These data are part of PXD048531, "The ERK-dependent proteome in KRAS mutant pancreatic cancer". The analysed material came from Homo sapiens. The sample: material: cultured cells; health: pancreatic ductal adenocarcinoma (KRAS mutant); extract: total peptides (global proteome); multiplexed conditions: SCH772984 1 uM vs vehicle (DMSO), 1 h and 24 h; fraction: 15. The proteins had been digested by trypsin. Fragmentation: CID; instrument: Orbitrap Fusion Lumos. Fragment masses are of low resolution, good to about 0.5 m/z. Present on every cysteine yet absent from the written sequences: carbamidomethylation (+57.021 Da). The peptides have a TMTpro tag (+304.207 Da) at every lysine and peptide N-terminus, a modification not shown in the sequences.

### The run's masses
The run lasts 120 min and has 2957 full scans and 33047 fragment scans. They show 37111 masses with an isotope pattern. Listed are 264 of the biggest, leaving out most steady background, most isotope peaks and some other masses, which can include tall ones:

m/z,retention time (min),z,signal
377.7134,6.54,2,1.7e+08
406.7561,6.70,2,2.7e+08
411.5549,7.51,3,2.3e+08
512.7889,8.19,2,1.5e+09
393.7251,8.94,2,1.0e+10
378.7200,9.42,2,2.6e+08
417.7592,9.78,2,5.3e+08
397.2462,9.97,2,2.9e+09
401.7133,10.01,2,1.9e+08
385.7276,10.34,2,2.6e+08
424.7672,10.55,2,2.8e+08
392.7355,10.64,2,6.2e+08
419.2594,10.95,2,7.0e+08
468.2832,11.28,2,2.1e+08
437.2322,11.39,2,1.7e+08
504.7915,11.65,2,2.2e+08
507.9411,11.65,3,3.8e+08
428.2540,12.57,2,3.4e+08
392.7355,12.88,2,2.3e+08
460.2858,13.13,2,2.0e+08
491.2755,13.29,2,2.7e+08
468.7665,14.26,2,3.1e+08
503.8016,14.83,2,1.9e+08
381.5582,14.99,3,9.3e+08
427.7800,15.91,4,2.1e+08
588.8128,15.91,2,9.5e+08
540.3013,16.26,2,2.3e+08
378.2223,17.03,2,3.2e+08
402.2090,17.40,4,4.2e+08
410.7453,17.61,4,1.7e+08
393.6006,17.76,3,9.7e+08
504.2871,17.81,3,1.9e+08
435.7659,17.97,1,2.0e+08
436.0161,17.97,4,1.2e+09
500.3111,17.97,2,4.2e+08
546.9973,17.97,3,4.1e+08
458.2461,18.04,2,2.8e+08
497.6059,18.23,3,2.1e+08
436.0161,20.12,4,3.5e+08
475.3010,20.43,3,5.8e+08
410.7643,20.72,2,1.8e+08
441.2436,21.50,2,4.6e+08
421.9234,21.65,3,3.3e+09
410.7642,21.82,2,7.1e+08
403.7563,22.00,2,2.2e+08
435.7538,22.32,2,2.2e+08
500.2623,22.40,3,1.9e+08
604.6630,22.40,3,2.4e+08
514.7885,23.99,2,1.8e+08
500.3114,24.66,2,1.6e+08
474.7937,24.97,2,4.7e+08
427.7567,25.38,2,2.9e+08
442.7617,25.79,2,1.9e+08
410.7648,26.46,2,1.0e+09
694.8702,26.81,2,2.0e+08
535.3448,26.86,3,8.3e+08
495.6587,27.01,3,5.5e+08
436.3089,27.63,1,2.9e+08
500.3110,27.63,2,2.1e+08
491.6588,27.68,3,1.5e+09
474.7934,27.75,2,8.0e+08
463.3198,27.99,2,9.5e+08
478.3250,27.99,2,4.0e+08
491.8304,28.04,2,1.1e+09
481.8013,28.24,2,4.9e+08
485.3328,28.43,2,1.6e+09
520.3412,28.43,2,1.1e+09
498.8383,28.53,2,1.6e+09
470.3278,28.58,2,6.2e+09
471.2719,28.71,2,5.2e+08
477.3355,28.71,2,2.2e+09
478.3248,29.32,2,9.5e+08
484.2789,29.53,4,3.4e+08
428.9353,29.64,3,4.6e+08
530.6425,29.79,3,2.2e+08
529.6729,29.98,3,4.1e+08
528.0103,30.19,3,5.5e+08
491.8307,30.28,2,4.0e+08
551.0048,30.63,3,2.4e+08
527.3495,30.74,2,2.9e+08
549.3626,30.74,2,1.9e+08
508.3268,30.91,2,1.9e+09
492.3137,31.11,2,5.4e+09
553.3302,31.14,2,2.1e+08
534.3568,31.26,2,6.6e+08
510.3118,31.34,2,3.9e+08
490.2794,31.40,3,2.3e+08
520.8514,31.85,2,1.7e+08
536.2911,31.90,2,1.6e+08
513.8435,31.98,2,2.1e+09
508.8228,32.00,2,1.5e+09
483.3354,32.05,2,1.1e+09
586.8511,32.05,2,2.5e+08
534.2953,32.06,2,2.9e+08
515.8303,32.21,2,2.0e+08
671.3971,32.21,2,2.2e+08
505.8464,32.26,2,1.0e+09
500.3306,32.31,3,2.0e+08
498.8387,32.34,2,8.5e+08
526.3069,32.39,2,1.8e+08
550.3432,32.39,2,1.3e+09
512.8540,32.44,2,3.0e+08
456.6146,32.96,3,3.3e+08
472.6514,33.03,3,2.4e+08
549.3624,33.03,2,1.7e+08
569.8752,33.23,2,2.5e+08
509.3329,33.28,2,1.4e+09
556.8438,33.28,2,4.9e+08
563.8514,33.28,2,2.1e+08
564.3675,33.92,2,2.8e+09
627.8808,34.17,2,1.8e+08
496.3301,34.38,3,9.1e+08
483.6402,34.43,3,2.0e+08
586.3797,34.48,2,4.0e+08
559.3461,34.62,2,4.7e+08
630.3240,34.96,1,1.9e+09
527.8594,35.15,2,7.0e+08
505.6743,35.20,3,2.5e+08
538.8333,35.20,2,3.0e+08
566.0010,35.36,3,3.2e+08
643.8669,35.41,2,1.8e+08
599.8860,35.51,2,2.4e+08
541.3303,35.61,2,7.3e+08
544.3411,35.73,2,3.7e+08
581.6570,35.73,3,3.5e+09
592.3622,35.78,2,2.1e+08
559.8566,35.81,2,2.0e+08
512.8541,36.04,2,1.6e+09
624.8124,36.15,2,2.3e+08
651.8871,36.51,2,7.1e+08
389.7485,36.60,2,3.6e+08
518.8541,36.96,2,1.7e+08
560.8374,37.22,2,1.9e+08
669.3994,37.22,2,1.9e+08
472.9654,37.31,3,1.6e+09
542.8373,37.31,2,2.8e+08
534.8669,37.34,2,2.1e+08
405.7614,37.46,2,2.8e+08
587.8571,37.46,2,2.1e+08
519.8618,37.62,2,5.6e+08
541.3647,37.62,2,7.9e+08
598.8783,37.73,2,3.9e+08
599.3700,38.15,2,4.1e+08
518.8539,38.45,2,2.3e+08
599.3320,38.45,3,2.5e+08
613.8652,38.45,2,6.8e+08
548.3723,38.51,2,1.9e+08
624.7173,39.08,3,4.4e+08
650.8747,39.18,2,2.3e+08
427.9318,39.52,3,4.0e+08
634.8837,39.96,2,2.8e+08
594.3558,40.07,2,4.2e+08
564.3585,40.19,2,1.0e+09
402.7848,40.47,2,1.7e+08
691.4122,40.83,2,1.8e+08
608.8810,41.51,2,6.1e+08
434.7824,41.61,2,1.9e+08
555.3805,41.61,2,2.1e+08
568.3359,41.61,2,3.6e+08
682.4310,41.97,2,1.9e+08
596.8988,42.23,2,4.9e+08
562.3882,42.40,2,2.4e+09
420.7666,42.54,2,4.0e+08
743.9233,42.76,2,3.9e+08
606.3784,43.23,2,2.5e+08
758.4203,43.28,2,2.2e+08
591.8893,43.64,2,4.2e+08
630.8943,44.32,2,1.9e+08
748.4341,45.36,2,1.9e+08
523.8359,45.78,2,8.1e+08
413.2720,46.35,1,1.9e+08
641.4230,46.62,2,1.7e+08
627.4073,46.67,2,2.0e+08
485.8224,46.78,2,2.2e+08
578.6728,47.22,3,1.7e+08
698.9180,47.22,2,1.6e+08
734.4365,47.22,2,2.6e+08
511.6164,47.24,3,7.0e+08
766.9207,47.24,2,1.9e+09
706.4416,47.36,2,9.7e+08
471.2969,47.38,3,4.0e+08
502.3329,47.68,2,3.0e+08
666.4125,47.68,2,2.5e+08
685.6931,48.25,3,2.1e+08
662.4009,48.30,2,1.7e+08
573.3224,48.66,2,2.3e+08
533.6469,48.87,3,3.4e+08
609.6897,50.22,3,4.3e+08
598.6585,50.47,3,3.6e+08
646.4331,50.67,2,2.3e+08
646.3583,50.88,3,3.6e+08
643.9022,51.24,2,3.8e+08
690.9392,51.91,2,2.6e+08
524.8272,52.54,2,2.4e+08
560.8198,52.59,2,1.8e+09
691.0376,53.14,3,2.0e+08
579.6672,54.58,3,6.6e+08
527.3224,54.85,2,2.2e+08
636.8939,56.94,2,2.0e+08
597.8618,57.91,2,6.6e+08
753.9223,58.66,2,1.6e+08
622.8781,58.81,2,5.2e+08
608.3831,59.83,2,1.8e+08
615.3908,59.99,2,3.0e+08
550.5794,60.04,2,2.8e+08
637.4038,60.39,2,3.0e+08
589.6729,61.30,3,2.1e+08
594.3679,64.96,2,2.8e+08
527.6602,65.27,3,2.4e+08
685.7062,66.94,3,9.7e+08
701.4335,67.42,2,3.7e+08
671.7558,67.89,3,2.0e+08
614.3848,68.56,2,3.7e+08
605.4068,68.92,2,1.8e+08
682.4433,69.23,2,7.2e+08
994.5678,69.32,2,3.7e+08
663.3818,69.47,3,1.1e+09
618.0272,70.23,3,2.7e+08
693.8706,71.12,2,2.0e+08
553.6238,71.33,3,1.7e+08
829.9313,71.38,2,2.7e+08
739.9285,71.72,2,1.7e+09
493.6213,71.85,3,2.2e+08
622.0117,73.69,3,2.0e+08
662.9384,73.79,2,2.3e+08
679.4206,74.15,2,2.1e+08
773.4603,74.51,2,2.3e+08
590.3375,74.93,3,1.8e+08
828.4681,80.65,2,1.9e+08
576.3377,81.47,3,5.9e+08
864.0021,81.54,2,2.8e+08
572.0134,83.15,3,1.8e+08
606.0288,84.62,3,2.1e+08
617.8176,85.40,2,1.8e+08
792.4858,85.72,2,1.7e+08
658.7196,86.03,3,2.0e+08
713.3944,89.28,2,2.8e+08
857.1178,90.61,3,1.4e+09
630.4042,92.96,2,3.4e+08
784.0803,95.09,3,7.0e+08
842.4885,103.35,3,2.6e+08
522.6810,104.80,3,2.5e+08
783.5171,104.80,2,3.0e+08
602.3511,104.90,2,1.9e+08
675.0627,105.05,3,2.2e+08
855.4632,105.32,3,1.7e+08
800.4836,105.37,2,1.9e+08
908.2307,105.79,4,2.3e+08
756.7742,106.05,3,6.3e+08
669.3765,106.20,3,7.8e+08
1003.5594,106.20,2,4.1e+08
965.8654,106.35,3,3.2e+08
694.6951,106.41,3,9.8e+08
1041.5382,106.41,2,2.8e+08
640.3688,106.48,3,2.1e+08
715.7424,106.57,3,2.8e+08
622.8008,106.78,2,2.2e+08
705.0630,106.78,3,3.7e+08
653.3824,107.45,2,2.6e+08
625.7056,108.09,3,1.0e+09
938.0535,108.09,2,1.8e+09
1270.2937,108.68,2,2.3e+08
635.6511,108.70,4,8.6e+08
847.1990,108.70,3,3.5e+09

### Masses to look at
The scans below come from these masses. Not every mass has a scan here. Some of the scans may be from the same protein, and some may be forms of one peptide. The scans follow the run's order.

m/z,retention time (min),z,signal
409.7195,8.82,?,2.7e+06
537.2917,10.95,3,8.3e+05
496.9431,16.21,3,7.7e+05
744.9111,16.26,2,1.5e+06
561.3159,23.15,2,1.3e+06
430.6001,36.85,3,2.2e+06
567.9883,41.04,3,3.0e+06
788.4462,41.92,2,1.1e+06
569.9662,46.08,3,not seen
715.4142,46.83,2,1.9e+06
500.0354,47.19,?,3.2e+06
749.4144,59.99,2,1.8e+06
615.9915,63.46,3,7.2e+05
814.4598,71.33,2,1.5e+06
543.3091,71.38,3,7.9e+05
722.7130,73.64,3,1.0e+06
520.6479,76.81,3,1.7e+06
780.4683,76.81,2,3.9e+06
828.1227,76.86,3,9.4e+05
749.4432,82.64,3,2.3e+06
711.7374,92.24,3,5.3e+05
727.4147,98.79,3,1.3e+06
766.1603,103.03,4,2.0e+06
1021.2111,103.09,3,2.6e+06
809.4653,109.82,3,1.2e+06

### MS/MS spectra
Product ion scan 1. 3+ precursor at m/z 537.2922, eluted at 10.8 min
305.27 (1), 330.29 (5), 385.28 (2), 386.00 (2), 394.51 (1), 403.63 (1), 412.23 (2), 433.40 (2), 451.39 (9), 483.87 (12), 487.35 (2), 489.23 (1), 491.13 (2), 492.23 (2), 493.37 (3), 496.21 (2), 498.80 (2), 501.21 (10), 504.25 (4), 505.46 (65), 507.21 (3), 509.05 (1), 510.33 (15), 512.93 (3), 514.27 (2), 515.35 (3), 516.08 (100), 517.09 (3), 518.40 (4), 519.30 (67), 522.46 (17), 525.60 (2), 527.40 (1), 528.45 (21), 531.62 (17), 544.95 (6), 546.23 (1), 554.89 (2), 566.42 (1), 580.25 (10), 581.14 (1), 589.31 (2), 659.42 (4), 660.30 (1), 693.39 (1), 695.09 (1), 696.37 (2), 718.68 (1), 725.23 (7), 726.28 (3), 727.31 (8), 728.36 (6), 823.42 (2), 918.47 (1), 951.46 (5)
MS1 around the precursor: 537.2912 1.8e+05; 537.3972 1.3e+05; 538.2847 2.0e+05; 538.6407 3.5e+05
Best candidate: QM(+15.99)NEQHAK [almost certain, 99%]
Protein: Cerebellar degeneration-related protein 2 (CDR2, Q01850)
Peak assignments:
- y3++, 330.29
- b4++, 412.23
- y1+, 451.39
- y2-NH3+, 505.46
- y6++, 516.08
- y2+, 522.46
- prec-H2O+++, 531.62
- b6++, 544.95
- b2+ or b7++, 580.25
- y3+, 659.42
- y3+ 13C, 660.30
- b4+, 823.42
- b5+, 951.46

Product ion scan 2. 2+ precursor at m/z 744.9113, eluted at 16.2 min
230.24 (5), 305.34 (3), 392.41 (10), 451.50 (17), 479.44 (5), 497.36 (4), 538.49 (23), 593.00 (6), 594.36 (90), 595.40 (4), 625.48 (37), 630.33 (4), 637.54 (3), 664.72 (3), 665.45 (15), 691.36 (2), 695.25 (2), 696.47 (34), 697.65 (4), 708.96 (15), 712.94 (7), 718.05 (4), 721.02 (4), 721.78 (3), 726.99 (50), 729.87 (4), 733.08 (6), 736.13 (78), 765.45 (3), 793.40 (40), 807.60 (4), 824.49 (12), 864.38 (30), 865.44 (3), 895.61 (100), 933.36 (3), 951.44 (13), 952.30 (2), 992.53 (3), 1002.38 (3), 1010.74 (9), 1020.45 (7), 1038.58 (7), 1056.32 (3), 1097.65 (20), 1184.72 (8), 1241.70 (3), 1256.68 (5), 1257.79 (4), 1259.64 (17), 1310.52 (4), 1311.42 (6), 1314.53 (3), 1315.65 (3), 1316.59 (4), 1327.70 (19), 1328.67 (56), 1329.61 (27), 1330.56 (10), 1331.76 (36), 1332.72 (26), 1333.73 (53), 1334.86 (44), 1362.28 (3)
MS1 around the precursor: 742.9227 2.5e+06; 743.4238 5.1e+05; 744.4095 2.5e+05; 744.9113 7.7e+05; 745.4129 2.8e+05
Best candidate: SSDAQASSK [almost certain, 99%]
Protein: Actin-related protein 5 (ACTR5, Q9H9F9)
Peak assignments:
- b1+, 392.41
- y1+ or a2+, 451.50
- b2+, 479.44
- y2+, 538.49
- b3+, 594.36
- b3+ 13C, 595.40
- y3+, 625.48
- b4+, 665.45
- y4+, 696.47
- y4+ 13C, 697.65
- prec-H2O++, 736.13
- a5+, 765.45
- b5+, 793.40
- y5-NH3+, 807.60
- y5+, 824.49
- b6+, 864.38
- b6+ 13C, 865.44
- y6+, 895.61
- b7+, 951.44
- b7+ 13C, 952.30
- y7-H2O+, 992.53
- y7+, 1010.74
- b8-H2O+, 1020.45
- b8+, 1038.58
- y8+, 1097.65

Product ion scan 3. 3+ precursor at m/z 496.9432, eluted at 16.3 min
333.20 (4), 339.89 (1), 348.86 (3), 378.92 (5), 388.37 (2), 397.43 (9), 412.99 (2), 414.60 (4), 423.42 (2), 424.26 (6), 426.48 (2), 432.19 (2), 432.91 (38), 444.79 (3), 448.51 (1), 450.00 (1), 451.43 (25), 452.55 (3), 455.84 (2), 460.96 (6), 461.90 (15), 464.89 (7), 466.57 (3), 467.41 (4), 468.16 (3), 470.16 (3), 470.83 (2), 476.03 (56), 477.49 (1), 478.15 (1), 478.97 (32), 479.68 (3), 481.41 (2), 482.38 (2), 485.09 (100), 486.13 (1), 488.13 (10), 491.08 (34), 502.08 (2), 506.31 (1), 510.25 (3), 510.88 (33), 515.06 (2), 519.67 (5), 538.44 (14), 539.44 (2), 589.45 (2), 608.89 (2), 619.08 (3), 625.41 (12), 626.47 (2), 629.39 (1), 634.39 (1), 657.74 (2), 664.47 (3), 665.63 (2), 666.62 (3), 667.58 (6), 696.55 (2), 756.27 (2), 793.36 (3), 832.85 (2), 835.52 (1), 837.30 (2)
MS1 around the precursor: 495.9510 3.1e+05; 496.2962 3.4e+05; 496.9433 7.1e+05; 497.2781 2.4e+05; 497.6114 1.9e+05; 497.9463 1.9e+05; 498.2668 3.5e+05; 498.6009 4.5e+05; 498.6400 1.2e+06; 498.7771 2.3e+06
Best candidate: SSDAQASSK [almost certain, 99%]
Protein: Actin-related protein 5 (ACTR5, Q9H9F9)
Peak assignments:
- b4++, 333.20
- y4++, 348.86
- b5++, 397.43
- b6++, 432.91
- y1+, 451.43
- y1+ 13C, 452.55
- b7++, 476.03
- prec-H2O+++, 491.08
- b8-H2O++, 510.88
- y2+, 538.44
- y2+ 13C, 539.44
- y3+, 625.41
- y3+ 13C, 626.47

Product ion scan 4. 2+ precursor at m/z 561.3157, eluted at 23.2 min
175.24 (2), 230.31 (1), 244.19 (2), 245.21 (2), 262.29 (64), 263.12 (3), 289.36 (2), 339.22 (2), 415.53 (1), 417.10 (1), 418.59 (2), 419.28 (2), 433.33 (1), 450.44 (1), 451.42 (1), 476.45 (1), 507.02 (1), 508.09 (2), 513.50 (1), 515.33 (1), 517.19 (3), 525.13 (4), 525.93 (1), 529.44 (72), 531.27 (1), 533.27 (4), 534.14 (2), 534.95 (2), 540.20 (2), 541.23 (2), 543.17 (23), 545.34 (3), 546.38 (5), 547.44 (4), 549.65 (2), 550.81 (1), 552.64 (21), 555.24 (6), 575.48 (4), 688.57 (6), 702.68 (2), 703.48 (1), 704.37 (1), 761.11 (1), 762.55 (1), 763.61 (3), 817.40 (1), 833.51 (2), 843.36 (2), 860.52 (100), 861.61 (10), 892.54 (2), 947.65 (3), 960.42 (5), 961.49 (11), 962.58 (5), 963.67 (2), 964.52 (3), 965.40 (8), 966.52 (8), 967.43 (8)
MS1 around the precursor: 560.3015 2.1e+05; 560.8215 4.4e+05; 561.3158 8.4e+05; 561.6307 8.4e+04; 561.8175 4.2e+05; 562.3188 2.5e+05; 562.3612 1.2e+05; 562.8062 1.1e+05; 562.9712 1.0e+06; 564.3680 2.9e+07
Best candidate: NGVLGDSR [highly likely, 95%]
Protein: Sodium-dependent multivitamin transporter (SLC5A6, Q9Y289)
Peak assignments:
- y2+, 262.29
- y5-H2O+, 529.44
- prec-H2O++, 552.64
- b3+, 575.48
- b4+, 688.57
- b6+, 860.52
- b6+ 13C, 861.61
- b7+, 947.65

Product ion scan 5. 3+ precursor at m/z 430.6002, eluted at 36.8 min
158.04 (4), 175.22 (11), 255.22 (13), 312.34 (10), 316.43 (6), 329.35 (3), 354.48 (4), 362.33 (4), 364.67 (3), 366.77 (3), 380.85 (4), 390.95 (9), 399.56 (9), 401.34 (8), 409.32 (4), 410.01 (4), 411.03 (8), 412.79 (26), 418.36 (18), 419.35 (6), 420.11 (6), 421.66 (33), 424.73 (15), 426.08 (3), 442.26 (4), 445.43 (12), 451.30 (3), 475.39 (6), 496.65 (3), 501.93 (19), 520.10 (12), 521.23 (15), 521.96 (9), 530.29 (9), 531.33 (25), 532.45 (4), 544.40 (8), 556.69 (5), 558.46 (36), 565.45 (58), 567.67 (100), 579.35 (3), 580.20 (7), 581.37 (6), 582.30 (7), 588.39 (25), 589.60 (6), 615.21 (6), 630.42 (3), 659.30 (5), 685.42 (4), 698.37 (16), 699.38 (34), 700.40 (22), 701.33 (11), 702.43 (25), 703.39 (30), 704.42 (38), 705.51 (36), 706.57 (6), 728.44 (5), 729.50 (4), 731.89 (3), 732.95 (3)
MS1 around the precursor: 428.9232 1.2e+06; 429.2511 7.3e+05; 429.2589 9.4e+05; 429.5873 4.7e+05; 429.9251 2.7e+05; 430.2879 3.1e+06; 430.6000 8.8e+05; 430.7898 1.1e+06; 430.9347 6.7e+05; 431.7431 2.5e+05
Best candidate: GLREEIIR [about even, 45%] or GLREEILR [about even, 45%]
The sequence fits with Ile and with Leu.
Protein: Synaptojanin-2 (SYNJ2, O15056) (or a close relative)
Peak assignments under the best match:
- y1+, 175.22
- b1+, 362.33
- b4++, 380.85
- y3+, 401.34
- prec-H2O+++, 424.73
- b5++, 445.43
- b2+, 475.39
- b6++, 501.93
- y4+, 530.29
- b7++, 558.46
- y5+, 659.30

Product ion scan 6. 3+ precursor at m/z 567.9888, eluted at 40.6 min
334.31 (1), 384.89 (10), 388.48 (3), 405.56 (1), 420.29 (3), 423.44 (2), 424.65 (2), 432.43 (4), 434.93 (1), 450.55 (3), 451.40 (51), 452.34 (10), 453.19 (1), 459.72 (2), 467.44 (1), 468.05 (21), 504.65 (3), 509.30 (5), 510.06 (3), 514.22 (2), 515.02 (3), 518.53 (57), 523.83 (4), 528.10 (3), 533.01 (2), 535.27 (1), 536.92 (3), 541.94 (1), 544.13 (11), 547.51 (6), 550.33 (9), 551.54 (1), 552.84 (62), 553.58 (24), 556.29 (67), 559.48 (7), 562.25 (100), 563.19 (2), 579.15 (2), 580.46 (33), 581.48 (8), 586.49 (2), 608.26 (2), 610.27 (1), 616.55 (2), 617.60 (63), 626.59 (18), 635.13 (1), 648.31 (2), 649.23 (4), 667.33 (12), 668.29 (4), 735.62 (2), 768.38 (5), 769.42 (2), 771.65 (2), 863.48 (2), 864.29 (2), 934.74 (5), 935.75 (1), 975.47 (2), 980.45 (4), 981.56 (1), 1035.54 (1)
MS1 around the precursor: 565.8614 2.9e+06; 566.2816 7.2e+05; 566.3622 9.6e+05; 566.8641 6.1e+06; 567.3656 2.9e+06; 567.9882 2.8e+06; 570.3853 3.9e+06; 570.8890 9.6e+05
Best candidate: ETISQATSEK [almost certain, 99%]
Protein: Centrosomal protein of 97 kDa (CEP97, Q8IW35)
Peak assignments:
- y4++, 384.89
- y5++, 420.29
- b5-H2O++, 423.44
- b5++, 432.43
- y1+, 451.40
- y1+ 13C, 452.34
- b6++, 468.05
- b7-H2O++, 509.30
- b7++, 518.53
- y7++, 528.10
- b8-H2O++, 552.84
- y2+, 580.46
- y2+ 13C, 581.48
- b9-H2O++, 617.60
- b9++, 626.59
- y3+, 667.33
- y3+ 13C, 668.29
- y4+, 768.38
- y4+ 13C, 769.42
- b6+, 934.74
- b6+ 13C, 935.75

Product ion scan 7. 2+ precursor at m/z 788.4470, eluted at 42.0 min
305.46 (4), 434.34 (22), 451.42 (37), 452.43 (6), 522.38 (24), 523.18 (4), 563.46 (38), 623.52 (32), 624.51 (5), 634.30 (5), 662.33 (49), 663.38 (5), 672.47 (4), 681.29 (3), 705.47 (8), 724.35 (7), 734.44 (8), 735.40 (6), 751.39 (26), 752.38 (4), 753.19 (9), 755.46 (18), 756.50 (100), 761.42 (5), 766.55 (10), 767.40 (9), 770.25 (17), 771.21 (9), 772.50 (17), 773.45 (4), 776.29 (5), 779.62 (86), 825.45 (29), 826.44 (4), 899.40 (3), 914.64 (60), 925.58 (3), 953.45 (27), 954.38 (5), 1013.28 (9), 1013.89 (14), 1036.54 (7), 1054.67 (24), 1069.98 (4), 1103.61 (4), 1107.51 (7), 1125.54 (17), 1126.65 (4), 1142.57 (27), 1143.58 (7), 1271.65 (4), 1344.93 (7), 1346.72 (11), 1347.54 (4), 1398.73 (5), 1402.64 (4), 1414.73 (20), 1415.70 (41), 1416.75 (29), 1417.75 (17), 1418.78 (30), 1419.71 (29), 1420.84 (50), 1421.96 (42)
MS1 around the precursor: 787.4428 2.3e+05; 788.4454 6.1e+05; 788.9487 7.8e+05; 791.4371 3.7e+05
Best candidate: EEVYQTAK [almost certain, 99%]
Protein: Short-chain dehydrogenase/reductase 3 (DHRS3, O75911)
Peak assignments:
- b1+, 434.34
- y1+, 451.42
- y1+ 13C, 452.43
- y2+, 522.38
- y2+ 13C, 523.18
- b2+, 563.46
- y3+, 623.52
- y3+ 13C, 624.51
- a3+, 634.30
- b3+, 662.33
- b3+ 13C, 663.38
- y4-NH3+, 734.44
- y4+, 751.39
- y4+ 13C, 752.38
- prec-H2O++, 779.62
- b4+, 825.45
- b4+ 13C, 826.44
- y5+, 914.64
- a5+, 925.58
- b5+, 953.45
- b5+ 13C, 954.38
- y6+, 1013.89
- b6-H2O+, 1036.54
- b6+, 1054.67
- b7-H2O+, 1107.51
- b7+, 1125.54
- b7+ 13C, 1126.65
- y7+, 1142.57
- y7+ 13C, 1143.58

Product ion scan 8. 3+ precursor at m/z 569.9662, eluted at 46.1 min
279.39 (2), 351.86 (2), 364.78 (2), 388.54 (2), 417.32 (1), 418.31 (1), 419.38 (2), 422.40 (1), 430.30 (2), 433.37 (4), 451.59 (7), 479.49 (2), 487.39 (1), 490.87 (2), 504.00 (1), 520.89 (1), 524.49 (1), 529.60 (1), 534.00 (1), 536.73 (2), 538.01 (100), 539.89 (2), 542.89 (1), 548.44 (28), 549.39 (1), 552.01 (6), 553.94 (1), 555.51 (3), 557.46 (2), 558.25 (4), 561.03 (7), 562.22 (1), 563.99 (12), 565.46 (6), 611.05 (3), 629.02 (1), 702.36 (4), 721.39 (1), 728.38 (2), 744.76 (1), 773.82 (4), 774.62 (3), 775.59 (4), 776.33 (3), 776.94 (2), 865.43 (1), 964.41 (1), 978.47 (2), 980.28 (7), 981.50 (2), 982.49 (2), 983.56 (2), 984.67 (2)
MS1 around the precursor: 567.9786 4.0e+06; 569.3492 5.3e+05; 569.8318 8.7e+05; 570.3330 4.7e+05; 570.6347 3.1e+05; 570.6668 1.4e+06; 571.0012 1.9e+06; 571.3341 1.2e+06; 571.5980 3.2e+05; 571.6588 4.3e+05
Best candidate: NPDAYDYNK [almost certain, 99%]
Protein: tRNA endonuclease ANKZF1 (ANKZF1, Q9H8Y5)
Peak assignments:
- b4++, 351.86
- b1+, 419.38
- y1+, 451.59
- y2-NH3+, 548.44
- y2-NH3+ 13C, 549.39
- y2+, 565.46
- b4+, 702.36

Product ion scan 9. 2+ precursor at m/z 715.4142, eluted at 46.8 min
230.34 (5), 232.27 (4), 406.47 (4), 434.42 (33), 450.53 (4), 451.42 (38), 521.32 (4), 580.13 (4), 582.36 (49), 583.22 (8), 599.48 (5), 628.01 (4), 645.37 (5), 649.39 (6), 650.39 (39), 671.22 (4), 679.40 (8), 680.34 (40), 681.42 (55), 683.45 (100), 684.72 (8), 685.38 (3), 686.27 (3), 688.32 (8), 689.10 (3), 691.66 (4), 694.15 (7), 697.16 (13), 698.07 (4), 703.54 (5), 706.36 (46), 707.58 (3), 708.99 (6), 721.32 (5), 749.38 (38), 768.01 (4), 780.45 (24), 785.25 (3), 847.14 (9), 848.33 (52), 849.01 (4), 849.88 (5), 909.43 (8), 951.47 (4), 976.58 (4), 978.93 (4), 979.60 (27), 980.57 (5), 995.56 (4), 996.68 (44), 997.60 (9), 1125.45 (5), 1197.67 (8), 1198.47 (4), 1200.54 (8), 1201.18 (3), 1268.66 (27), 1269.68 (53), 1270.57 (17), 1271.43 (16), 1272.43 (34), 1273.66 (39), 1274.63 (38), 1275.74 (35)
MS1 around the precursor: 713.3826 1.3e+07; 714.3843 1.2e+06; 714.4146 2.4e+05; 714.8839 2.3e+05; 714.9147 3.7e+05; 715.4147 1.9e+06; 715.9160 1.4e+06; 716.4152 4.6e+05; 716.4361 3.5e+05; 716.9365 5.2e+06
Best candidate: ESEVVMK [almost certain, 99%]
Protein: ATP-binding cassette sub-family F member 3 (ABCF3, Q9NUQ8)
Peak assignments:
- b1+, 434.42
- y1+, 451.42
- b2+, 521.32
- y2+, 582.36
- y2+ 13C, 583.22
- b3+, 650.39
- y3+, 681.42
- prec-H2O++, 706.36
- b4+, 749.38
- y4+, 780.45
- b5+, 848.33
- y5+, 909.43
- a6+, 951.47
- b6+, 979.60
- b6+ 13C, 980.57
- y6+, 996.68
- y6+ 13C, 997.60

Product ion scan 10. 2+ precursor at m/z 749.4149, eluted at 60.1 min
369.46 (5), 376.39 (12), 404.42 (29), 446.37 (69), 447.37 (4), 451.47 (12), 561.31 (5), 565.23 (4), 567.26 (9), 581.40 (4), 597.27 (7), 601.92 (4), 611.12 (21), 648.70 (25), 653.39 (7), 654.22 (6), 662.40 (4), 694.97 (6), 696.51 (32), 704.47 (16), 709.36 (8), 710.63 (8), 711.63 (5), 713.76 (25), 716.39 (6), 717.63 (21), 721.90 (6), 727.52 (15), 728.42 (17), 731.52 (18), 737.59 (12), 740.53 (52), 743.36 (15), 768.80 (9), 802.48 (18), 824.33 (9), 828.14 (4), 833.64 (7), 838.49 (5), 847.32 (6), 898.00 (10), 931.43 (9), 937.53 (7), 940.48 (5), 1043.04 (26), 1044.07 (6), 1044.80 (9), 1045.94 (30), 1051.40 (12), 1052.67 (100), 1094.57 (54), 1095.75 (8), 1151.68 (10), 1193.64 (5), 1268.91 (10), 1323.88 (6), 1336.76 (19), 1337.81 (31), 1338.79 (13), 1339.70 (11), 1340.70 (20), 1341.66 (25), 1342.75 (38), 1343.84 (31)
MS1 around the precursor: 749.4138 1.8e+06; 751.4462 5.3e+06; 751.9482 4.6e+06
Best candidate: VYEQLDVTAR [almost certain, 99%]
Protein: Cerebellar degeneration-related protein 2 (CDR2, Q01850)
Peak assignments:
- a1+, 376.39
- b1+, 404.42
- y4+, 446.37
- y4+ 13C, 447.37
- y5+, 561.31
- b3+, 696.51
- prec-H2O++, 740.53
- y7+, 802.48
- y8+, 931.43
- b5+, 937.53
- b6+, 1052.67
- y9+, 1094.57
- y9+ 13C, 1095.75
- b7+, 1151.68
- b9+, 1323.88

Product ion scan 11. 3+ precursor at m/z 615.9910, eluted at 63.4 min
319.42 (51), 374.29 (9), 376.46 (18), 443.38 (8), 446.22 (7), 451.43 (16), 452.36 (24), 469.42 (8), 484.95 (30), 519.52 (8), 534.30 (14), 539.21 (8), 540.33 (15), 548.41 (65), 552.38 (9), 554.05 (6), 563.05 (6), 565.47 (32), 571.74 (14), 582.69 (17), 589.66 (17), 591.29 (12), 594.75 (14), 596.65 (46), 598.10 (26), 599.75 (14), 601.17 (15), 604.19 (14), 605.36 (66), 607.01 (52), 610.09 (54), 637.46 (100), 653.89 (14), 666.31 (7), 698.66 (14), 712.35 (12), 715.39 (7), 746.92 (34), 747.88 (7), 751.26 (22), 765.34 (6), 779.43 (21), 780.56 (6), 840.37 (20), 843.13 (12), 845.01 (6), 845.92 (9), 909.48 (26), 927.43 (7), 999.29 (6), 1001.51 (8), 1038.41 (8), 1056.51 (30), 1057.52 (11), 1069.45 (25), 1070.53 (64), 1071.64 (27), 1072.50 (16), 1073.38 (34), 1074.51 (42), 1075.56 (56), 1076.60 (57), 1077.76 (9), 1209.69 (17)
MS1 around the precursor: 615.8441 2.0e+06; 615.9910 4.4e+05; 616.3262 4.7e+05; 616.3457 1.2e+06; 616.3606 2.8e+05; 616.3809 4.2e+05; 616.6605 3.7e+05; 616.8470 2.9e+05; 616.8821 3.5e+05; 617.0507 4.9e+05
Best candidate: VLTM(+15.99)SGWNPPPGNR [highly likely, 90%]
Protein: Clustered mitochondria protein homolog (CLUH, O75153)
Peak assignments:
- y6++, 319.42
- y7++, 376.46
- y4+, 443.38
- y8++, 469.42
- b7-H2O++, 539.21
- y5+, 540.33
- b7++, 548.41
- b8++, 605.36
- prec-H2O+++, 610.09
- y6+, 637.46
- b9++, 653.89
- y7+ or b11++, 751.26
- b4+, 765.34
- b12++, 779.43
- b6+, 909.48
- b8+, 1209.69

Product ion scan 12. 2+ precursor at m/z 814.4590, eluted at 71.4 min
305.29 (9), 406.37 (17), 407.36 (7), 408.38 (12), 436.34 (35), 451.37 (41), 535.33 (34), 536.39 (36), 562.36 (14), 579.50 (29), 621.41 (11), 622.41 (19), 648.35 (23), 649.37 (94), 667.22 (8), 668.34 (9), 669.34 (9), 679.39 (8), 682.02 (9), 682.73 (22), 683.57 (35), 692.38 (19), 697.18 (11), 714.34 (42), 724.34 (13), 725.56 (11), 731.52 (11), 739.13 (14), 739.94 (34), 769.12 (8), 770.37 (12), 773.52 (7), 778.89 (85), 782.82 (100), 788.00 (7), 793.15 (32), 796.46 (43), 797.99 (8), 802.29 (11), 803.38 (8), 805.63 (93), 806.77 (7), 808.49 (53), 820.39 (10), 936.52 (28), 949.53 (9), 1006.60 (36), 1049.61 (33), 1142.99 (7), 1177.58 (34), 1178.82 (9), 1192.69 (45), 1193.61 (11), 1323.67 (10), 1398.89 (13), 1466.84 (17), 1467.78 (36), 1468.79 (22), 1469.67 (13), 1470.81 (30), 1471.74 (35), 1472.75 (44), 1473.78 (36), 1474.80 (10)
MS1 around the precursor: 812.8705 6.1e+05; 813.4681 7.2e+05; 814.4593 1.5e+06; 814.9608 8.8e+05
Best candidate: MWGEQLQK [almost certain, 99%]
Protein: Synaptojanin-2 (SYNJ2, O15056)
Peak assignments:
- a1+, 408.38
- b1+, 436.34
- y1+, 451.37
- y2-NH3+, 562.36
- y2+, 579.50
- b2+, 622.41
- b3+, 679.39
- y3+, 692.38
- prec-H2O++, 805.63
- b4+, 808.49
- b5+, 936.52
- y5+, 949.53
- y6+, 1006.60
- b6+, 1049.61
- b7+, 1177.58
- y7+, 1192.69
- y7+ 13C, 1193.61

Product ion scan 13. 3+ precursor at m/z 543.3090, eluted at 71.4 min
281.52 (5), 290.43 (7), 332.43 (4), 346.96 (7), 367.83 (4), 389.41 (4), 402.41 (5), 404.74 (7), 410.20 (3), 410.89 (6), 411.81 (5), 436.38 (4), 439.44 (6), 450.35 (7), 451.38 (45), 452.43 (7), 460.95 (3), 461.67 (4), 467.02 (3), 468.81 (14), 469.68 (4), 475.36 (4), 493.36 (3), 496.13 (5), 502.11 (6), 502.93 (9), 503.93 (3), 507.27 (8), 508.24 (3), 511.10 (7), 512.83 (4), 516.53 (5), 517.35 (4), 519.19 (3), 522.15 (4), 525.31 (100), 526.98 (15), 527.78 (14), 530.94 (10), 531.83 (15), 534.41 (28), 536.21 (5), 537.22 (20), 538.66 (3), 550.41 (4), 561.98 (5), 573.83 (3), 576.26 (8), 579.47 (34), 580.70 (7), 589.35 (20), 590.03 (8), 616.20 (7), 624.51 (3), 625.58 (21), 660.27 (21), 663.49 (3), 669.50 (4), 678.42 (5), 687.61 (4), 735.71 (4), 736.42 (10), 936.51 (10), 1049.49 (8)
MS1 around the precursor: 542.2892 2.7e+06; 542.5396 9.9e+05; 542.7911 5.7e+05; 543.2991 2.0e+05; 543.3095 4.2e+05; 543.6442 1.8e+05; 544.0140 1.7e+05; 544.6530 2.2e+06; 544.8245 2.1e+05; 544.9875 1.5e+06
The same neutral mass as scan 12, in a different charge state and at about the same time. Shared peaks include scan 12's b1+, b5+, b6+, y1+ and y2+.
Best candidate: MWGEQLQK [almost certain, 99%]
Protein: Synaptojanin-2 (SYNJ2, O15056)
Peak assignments:
- y4++, 410.89
- b1+, 436.38
- y1+, 451.38
- y1+ 13C, 452.43
- b5++, 468.81
- y5++, 475.36
- b6++, 525.31
- y2+, 579.47
- b7++, 589.35
- b5+, 936.51
- b6+, 1049.49

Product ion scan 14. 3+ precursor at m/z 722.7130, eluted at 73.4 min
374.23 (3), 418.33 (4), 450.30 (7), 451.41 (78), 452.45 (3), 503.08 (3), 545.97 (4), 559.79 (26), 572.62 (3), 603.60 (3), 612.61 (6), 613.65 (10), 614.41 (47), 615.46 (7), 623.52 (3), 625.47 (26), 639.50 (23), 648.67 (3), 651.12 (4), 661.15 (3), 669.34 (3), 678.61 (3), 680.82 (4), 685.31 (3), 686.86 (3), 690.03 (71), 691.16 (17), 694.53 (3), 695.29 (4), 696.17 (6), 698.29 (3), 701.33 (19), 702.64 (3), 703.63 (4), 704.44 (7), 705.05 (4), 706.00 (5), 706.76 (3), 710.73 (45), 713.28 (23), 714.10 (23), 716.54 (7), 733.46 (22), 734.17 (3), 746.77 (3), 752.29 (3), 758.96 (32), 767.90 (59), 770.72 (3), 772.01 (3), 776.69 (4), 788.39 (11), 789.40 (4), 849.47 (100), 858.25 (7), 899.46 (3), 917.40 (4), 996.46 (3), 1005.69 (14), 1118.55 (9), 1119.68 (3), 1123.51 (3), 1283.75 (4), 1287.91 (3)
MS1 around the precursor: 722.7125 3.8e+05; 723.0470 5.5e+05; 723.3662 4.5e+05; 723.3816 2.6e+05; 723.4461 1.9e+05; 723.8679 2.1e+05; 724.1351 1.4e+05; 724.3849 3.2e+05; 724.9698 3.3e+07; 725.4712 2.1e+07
Best candidate: LQQDSEIMESSYK [almost certain, 99%]
Protein: GPI-anchor transamidase (PIGK, Q92643)
Peak assignments:
- b1+, 418.33
- y1+, 451.41
- y1+ 13C, 452.45
- b7++, 559.79
- y2+, 614.41
- y2+ 13C, 615.46
- b8++, 625.47
- b9++, 690.03
- y3+, 701.33
- b10++, 733.46
- b11-H2O++, 767.90
- y4+, 788.39
- b12-H2O++, 849.47
- y5-H2O+, 899.46
- y5+, 917.40
- b6+, 1005.69
- b7+, 1118.55
- b7+ 13C, 1119.68

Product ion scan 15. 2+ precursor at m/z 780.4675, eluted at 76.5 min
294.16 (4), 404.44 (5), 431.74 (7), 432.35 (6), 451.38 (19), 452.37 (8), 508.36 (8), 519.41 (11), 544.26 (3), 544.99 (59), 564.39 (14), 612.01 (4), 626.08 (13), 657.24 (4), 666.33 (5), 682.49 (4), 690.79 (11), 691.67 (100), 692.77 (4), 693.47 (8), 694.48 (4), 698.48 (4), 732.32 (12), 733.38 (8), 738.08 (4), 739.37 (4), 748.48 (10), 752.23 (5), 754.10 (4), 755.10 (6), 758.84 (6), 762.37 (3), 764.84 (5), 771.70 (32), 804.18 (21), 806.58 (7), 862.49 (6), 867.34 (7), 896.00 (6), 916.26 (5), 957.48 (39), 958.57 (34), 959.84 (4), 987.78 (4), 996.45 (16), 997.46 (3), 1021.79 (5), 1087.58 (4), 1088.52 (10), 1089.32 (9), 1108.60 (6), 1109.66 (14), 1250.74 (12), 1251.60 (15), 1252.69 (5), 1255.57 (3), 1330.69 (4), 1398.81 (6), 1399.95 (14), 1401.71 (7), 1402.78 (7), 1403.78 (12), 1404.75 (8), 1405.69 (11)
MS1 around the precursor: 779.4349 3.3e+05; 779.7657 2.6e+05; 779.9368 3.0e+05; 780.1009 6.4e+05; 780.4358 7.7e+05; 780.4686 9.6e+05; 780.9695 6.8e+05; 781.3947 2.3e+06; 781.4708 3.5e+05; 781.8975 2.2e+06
Best candidate: FSNTLELK [highly likely, 90%]
Protein: Unconventional myosin-Ie (MYO1E, Q12965)
Peak assignments:
- y1+, 451.38
- y2+, 564.39
- y3+, 693.47
- y3+ 13C, 694.48
- prec-H2O++, 771.70
- y4+, 806.58
- b5+, 867.34
- b6+, 996.45
- b6+ 13C, 997.46
- y6+, 1021.79
- y7+, 1108.60
- b7+, 1109.66

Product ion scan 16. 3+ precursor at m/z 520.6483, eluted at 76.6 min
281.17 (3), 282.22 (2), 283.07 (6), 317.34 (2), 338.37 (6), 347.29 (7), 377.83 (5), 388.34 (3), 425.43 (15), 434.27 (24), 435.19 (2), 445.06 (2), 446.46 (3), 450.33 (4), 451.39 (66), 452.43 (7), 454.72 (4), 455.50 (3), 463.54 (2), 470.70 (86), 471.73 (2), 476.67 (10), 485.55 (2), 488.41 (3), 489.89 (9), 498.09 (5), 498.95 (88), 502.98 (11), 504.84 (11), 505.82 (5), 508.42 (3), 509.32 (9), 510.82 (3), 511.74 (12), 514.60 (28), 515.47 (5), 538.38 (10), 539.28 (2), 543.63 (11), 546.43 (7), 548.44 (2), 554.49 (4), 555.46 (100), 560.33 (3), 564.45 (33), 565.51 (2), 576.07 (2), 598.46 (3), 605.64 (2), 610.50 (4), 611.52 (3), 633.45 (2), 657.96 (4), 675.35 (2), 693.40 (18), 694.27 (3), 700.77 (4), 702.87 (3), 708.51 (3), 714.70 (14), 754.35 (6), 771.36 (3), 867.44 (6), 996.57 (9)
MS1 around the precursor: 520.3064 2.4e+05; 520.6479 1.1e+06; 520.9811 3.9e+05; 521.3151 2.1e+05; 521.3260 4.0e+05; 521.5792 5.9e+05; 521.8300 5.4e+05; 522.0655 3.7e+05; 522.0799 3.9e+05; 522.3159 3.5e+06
The same neutral mass as scan 15, at another charge and at about the same time. Shared peaks include scan 15's b5+, b6+, y1+, y2+ and y3+.
Best candidate: FSNTLELK [almost certain, 99%]
Protein: Unconventional myosin-Ie (MYO1E, Q12965)
Peak assignments:
- b5-H2O++, 425.43
- b5++ or y1-NH3+, 434.27
- y1+, 451.39
- b6-H2O++, 489.89
- b6++, 498.95
- y6++, 511.74
- y2+, 564.45
- y2+ 13C, 565.51
- y3+, 693.40
- y3+ 13C, 694.27
- b4+, 754.35
- b5+, 867.44
- b6+, 996.57

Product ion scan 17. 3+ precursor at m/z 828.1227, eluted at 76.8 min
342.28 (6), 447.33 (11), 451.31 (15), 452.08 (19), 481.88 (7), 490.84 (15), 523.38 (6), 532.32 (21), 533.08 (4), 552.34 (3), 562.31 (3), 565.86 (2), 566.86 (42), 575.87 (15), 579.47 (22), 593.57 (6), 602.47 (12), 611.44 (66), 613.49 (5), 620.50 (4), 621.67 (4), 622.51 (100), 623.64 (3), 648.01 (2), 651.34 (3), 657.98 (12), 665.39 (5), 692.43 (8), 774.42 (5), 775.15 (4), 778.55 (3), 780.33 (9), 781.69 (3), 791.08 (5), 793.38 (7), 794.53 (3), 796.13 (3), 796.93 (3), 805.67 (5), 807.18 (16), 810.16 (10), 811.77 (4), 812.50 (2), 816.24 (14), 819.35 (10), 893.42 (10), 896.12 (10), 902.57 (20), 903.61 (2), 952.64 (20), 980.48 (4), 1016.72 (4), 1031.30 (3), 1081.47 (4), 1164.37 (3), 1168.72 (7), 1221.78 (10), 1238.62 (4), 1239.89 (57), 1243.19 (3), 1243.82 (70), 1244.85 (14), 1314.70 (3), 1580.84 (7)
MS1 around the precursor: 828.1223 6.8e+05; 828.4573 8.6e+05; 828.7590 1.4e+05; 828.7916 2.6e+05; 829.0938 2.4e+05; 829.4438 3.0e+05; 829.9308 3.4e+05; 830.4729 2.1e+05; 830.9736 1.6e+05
Best candidate: TSSAELSTSAPDEPLLQK [almost certain, 99%]
Protein: Serine/threonine-protein kinase D1 (PRKD1, Q15139)
Peak assignments:
- b6++, 447.33
- y1+, 451.31
- y5++, 452.08
- b7++, 490.84
- a3+, 552.34
- b9-H2O++, 575.87
- y2+, 579.47
- b10-H2O++, 611.44
- b10++, 620.50
- y8++, 622.51
- b4+, 651.34
- y9++, 657.98
- y3+, 692.43
- b5+, 780.33
- b13++, 791.08
- y4+, 805.67
- b6+, 893.42
- b15++, 896.12
- y5+, 902.57
- y5+ 13C, 903.61
- b7+, 980.48
- b17++, 1016.72
- b8+, 1081.47
- b9+, 1168.72
- b10+, 1239.89
- y8+, 1243.82
- y8+ 13C, 1244.85
- y9+, 1314.70
- b13+, 1580.84

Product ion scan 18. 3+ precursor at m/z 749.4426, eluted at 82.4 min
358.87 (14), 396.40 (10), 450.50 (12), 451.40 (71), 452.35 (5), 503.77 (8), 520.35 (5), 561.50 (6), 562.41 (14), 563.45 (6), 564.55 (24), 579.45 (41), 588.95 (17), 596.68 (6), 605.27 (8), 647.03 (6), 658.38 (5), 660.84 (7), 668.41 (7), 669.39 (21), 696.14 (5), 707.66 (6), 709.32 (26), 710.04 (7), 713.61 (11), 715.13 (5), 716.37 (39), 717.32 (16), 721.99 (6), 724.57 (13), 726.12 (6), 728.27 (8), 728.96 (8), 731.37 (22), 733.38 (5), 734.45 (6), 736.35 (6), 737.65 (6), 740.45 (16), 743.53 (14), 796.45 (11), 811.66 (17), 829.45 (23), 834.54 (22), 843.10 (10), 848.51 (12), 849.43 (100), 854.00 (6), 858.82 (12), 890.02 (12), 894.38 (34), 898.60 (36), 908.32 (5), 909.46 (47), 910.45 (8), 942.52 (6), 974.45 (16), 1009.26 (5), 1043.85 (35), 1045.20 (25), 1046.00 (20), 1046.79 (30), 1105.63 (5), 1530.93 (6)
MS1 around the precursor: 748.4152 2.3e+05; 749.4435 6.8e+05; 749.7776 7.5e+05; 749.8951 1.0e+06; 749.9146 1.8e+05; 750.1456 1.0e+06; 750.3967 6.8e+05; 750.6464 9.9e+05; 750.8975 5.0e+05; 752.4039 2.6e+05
Best candidate: YAEQLPVAQIIHQK [almost certain, 99%]
Protein: GPI-anchor transamidase (PIGK, Q92643)
Peak assignments:
- y3++, 358.87
- y1+, 451.40
- y1+ 13C, 452.35
- b6++, 503.77
- y2-NH3+ or y7-H2O++, 562.41
- y2+, 579.45
- b8++, 588.95
- b3+, 668.41
- y9++, 669.39
- b10++, 709.32
- y3+, 716.37
- y3+ 13C, 717.32
- y10++, 726.12
- prec-H2O+++, 743.53
- b4+, 796.45
- y4+, 829.45
- b12++, 834.54
- b13++, 898.60
- b5+, 909.46
- b5+ 13C, 910.45
- y5+, 942.52
- b7+, 1105.63
- b11+, 1530.93

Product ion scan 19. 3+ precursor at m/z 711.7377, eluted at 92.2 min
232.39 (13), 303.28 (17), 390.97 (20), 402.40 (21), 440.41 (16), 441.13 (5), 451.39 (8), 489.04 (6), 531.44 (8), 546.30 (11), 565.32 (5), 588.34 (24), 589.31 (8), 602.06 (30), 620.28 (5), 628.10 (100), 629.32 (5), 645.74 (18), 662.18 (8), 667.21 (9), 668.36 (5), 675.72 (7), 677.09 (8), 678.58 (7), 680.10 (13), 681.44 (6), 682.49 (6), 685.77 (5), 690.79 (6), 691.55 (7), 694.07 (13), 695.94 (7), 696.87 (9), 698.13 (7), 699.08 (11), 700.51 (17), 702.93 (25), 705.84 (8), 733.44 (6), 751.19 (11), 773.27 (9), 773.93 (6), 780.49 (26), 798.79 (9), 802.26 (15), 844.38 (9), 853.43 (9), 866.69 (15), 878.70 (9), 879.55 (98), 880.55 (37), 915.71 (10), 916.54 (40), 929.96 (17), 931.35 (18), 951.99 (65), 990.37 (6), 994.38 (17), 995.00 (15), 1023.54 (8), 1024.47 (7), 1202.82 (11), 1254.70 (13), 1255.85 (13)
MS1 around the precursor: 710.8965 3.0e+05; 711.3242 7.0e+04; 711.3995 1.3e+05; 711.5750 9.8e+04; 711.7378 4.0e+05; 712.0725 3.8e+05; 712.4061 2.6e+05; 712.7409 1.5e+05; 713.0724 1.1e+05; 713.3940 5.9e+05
Best candidate: LQYAVPIISQQGEVAGR [almost certain, 99%]
Protein: Kinesin-like protein KIF13A (KIF13A, Q9H1H9)
Peak assignments:
- y2+, 232.39
- y3+, 303.28
- b4++, 390.97
- y4+, 402.40
- b5++, 440.41
- y5+, 531.44
- b2+, 546.30
- y6+, 588.34
- y6+ 13C, 589.31
- b8++, 602.06
- y12++, 628.10
- b9++, 645.74
- a3+, 681.44
- b3-H2O+, 691.55
- b10-H2O++, 700.51
- prec-H2O+++, 705.84
- b4+, 780.49
- b12++, 802.26
- y8+, 844.38
- b13++, 866.69
- b5+, 879.55
- b5+ 13C, 880.55
- y9+, 931.35
- b15++, 951.99
- b8+, 1202.82
- y12+, 1254.70

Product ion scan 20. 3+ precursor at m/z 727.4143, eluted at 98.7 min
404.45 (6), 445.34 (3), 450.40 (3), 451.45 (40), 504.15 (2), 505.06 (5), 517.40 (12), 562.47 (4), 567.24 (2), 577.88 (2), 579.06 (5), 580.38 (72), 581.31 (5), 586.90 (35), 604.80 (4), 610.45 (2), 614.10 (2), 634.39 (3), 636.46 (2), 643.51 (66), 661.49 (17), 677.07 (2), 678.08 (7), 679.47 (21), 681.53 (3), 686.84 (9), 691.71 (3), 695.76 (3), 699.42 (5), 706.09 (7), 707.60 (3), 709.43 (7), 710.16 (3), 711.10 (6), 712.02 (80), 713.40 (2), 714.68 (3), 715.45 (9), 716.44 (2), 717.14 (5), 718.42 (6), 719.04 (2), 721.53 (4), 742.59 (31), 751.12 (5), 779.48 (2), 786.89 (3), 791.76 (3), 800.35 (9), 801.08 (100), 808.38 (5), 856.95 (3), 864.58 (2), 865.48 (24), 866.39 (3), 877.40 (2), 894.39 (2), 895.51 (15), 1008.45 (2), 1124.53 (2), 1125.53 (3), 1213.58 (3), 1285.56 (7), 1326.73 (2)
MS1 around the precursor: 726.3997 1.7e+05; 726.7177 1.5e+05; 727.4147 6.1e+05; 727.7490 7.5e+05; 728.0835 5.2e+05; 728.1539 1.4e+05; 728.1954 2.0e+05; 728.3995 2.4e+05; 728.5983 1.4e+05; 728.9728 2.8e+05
Best candidate: VIPSEDNLISEVEK [almost certain, 99%]
Protein: Phosphatidate phosphatase LPIN2 (LPIN2, Q92539)
Peak assignments:
- b1+, 404.45
- y1+, 451.45
- b2+, 517.40
- y2-H2O+, 562.47
- y2+, 580.38
- y2+ 13C, 581.31
- b8++, 586.90
- b9++, 643.51
- y3-H2O+, 661.49
- y3+, 679.47
- b10++, 686.84
- b11-H2O++, 742.59
- b12++, 801.08
- y4+, 808.38
- b13++, 865.48
- y5+, 895.51

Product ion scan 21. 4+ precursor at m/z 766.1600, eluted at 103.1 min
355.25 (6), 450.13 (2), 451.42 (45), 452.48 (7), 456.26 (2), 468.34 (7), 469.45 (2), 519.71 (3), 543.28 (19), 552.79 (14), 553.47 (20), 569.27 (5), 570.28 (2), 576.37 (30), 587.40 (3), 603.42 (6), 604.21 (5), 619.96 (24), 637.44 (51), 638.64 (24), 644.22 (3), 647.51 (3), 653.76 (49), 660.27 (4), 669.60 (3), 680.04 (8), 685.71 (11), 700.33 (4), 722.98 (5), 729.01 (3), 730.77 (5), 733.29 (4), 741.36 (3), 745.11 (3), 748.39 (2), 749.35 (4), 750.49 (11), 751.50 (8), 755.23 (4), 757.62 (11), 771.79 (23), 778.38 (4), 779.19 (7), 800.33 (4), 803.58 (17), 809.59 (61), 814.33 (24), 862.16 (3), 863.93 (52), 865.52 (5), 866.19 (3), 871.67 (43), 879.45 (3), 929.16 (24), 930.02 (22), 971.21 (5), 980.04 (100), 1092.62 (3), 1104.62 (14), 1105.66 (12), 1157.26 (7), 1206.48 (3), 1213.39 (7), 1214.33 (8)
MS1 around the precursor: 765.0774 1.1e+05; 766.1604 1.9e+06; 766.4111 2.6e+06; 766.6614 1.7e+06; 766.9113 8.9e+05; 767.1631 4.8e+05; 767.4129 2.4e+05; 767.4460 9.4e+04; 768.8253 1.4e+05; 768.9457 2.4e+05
Best candidate: NRPPGAADNTAWAVMTPQELWK [highly likely, 90%]
Protein: Clustered mitochondria protein homolog (CLUH, O75153)
Peak assignments:
- y1+, 451.42
- y1+ 13C, 452.48
- y6++, 552.79
- y2+, 637.44
- b11++, 685.71
- y3+, 750.49
- b12++, 778.38
- b13++, 814.33
- b14++, 863.93
- b15++, 929.16
- y6+, 1104.62
- y6+ 13C, 1105.66

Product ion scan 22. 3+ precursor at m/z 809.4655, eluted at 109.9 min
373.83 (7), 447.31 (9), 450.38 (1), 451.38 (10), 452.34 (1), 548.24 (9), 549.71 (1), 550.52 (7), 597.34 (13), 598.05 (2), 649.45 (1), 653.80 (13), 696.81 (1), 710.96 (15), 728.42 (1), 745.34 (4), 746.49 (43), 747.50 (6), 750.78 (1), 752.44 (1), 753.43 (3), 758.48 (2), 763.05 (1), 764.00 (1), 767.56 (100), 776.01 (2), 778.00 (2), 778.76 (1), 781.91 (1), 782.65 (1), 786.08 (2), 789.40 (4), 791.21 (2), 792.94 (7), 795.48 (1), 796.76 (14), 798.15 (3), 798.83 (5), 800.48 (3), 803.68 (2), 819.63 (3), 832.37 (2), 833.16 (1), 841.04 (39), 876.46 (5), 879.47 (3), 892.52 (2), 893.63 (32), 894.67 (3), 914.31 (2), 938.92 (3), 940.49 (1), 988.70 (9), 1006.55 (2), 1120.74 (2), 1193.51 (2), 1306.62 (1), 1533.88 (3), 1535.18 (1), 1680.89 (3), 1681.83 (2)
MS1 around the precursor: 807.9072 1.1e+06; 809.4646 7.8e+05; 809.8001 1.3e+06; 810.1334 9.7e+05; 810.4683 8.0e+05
Best candidate: PAFTEEDVLNIFPVVK [almost certain, 99%]
Protein: Clustered mitochondria protein homolog (CLUH, O75153)
Peak assignments:
- y4++, 373.83
- y5++, 447.31
- y1+, 451.38
- y1+ 13C, 452.34
- b7++, 548.24
- y2+, 550.52
- b8++, 597.34
- b9++, 653.80
- b10++, 710.96
- y4+, 746.49
- y4+ 13C, 747.50
- b11++, 767.56
- prec-H2O+++, 803.68
- b12++, 841.04
- y5+, 893.63
- y5+ 13C, 894.67
- b14++, 938.92
- b15++ or y6-H2O+, 988.70
- b8+, 1193.51
- b11+, 1533.88
- b12+, 1680.89
- b12+ 13C, 1681.83

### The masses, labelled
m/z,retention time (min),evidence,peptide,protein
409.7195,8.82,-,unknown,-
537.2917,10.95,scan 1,QM(+15.99)NEQHAK,CDR2
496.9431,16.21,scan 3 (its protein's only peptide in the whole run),SSDAQASSK,ACTR5 (rests on one peptide)
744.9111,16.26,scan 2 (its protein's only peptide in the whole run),SSDAQASSK,ACTR5 (rests on one peptide)
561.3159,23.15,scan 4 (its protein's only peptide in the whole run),NGVLGDSR,SLC5A6 (rests on one peptide)
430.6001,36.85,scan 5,GLREEIIR (I or L uncertain),SYNJ2 (or a close relative)
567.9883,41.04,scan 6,ETISQATSEK,CEP97
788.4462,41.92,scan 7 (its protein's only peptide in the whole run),EEVYQTAK,DHRS3 (rests on one peptide)
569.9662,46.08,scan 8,NPDAYDYNK,ANKZF1
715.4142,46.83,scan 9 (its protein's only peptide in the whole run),ESEVVMK,ABCF3 (rests on one peptide)
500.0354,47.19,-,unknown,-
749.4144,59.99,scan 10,VYEQLDVTAR,CDR2
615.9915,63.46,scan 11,VLTM(+15.99)SGWNPPPGNR,CLUH
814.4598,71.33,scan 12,MWGEQLQK,SYNJ2
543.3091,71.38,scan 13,MWGEQLQK,SYNJ2
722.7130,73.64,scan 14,LQQDSEIMESSYK,PIGK
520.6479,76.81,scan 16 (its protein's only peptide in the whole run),FSNTLELK,MYO1E (rests on one peptide)
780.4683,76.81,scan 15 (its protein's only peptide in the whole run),FSNTLELK,MYO1E (rests on one peptide)
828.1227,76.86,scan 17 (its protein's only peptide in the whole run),TSSAELSTSAPDEPLLQK,PRKD1 (rests on one peptide)
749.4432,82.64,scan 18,YAEQLPVAQIIHQK,PIGK
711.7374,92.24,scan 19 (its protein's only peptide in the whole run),LQYAVPIISQQGEVAGR,KIF13A (rests on one peptide)
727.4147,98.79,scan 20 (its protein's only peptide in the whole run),VIPSEDNLISEVEK,LPIN2 (rests on one peptide)
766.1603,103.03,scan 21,NRPPGAADNTAWAVMTPQELWK,CLUH
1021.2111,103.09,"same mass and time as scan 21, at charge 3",NRPPGAADNTAWAVMTPQELWK,CLUH
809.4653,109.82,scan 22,PAFTEEDVLNIFPVVK,CLUH

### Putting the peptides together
- Scans 1 and 10: 2 peptides of Cerebellar degeneration-related protein 2 (CDR2, Q01850). These scans cover residues 75-92 of its 454 residues.
- Scans 5, 12 and 13: 2 peptides of Synaptojanin-2 (SYNJ2, O15056). These scans cover residues 606-613 and 973-980 of its 1496 residues. 1 of the peptides could also come from a close relative.
- Scans 11, 21 and 22: 3 peptides of Clustered mitochondria protein homolog (CLUH, O75153). These scans cover residues 217-230, 875-896 and 954-969 of its 1309 residues.
- Scans 14 and 18: 2 peptides of GPI-anchor transamidase (PIGK, Q92643). These scans cover residues 319-331 and 345-358 of its 395 residues.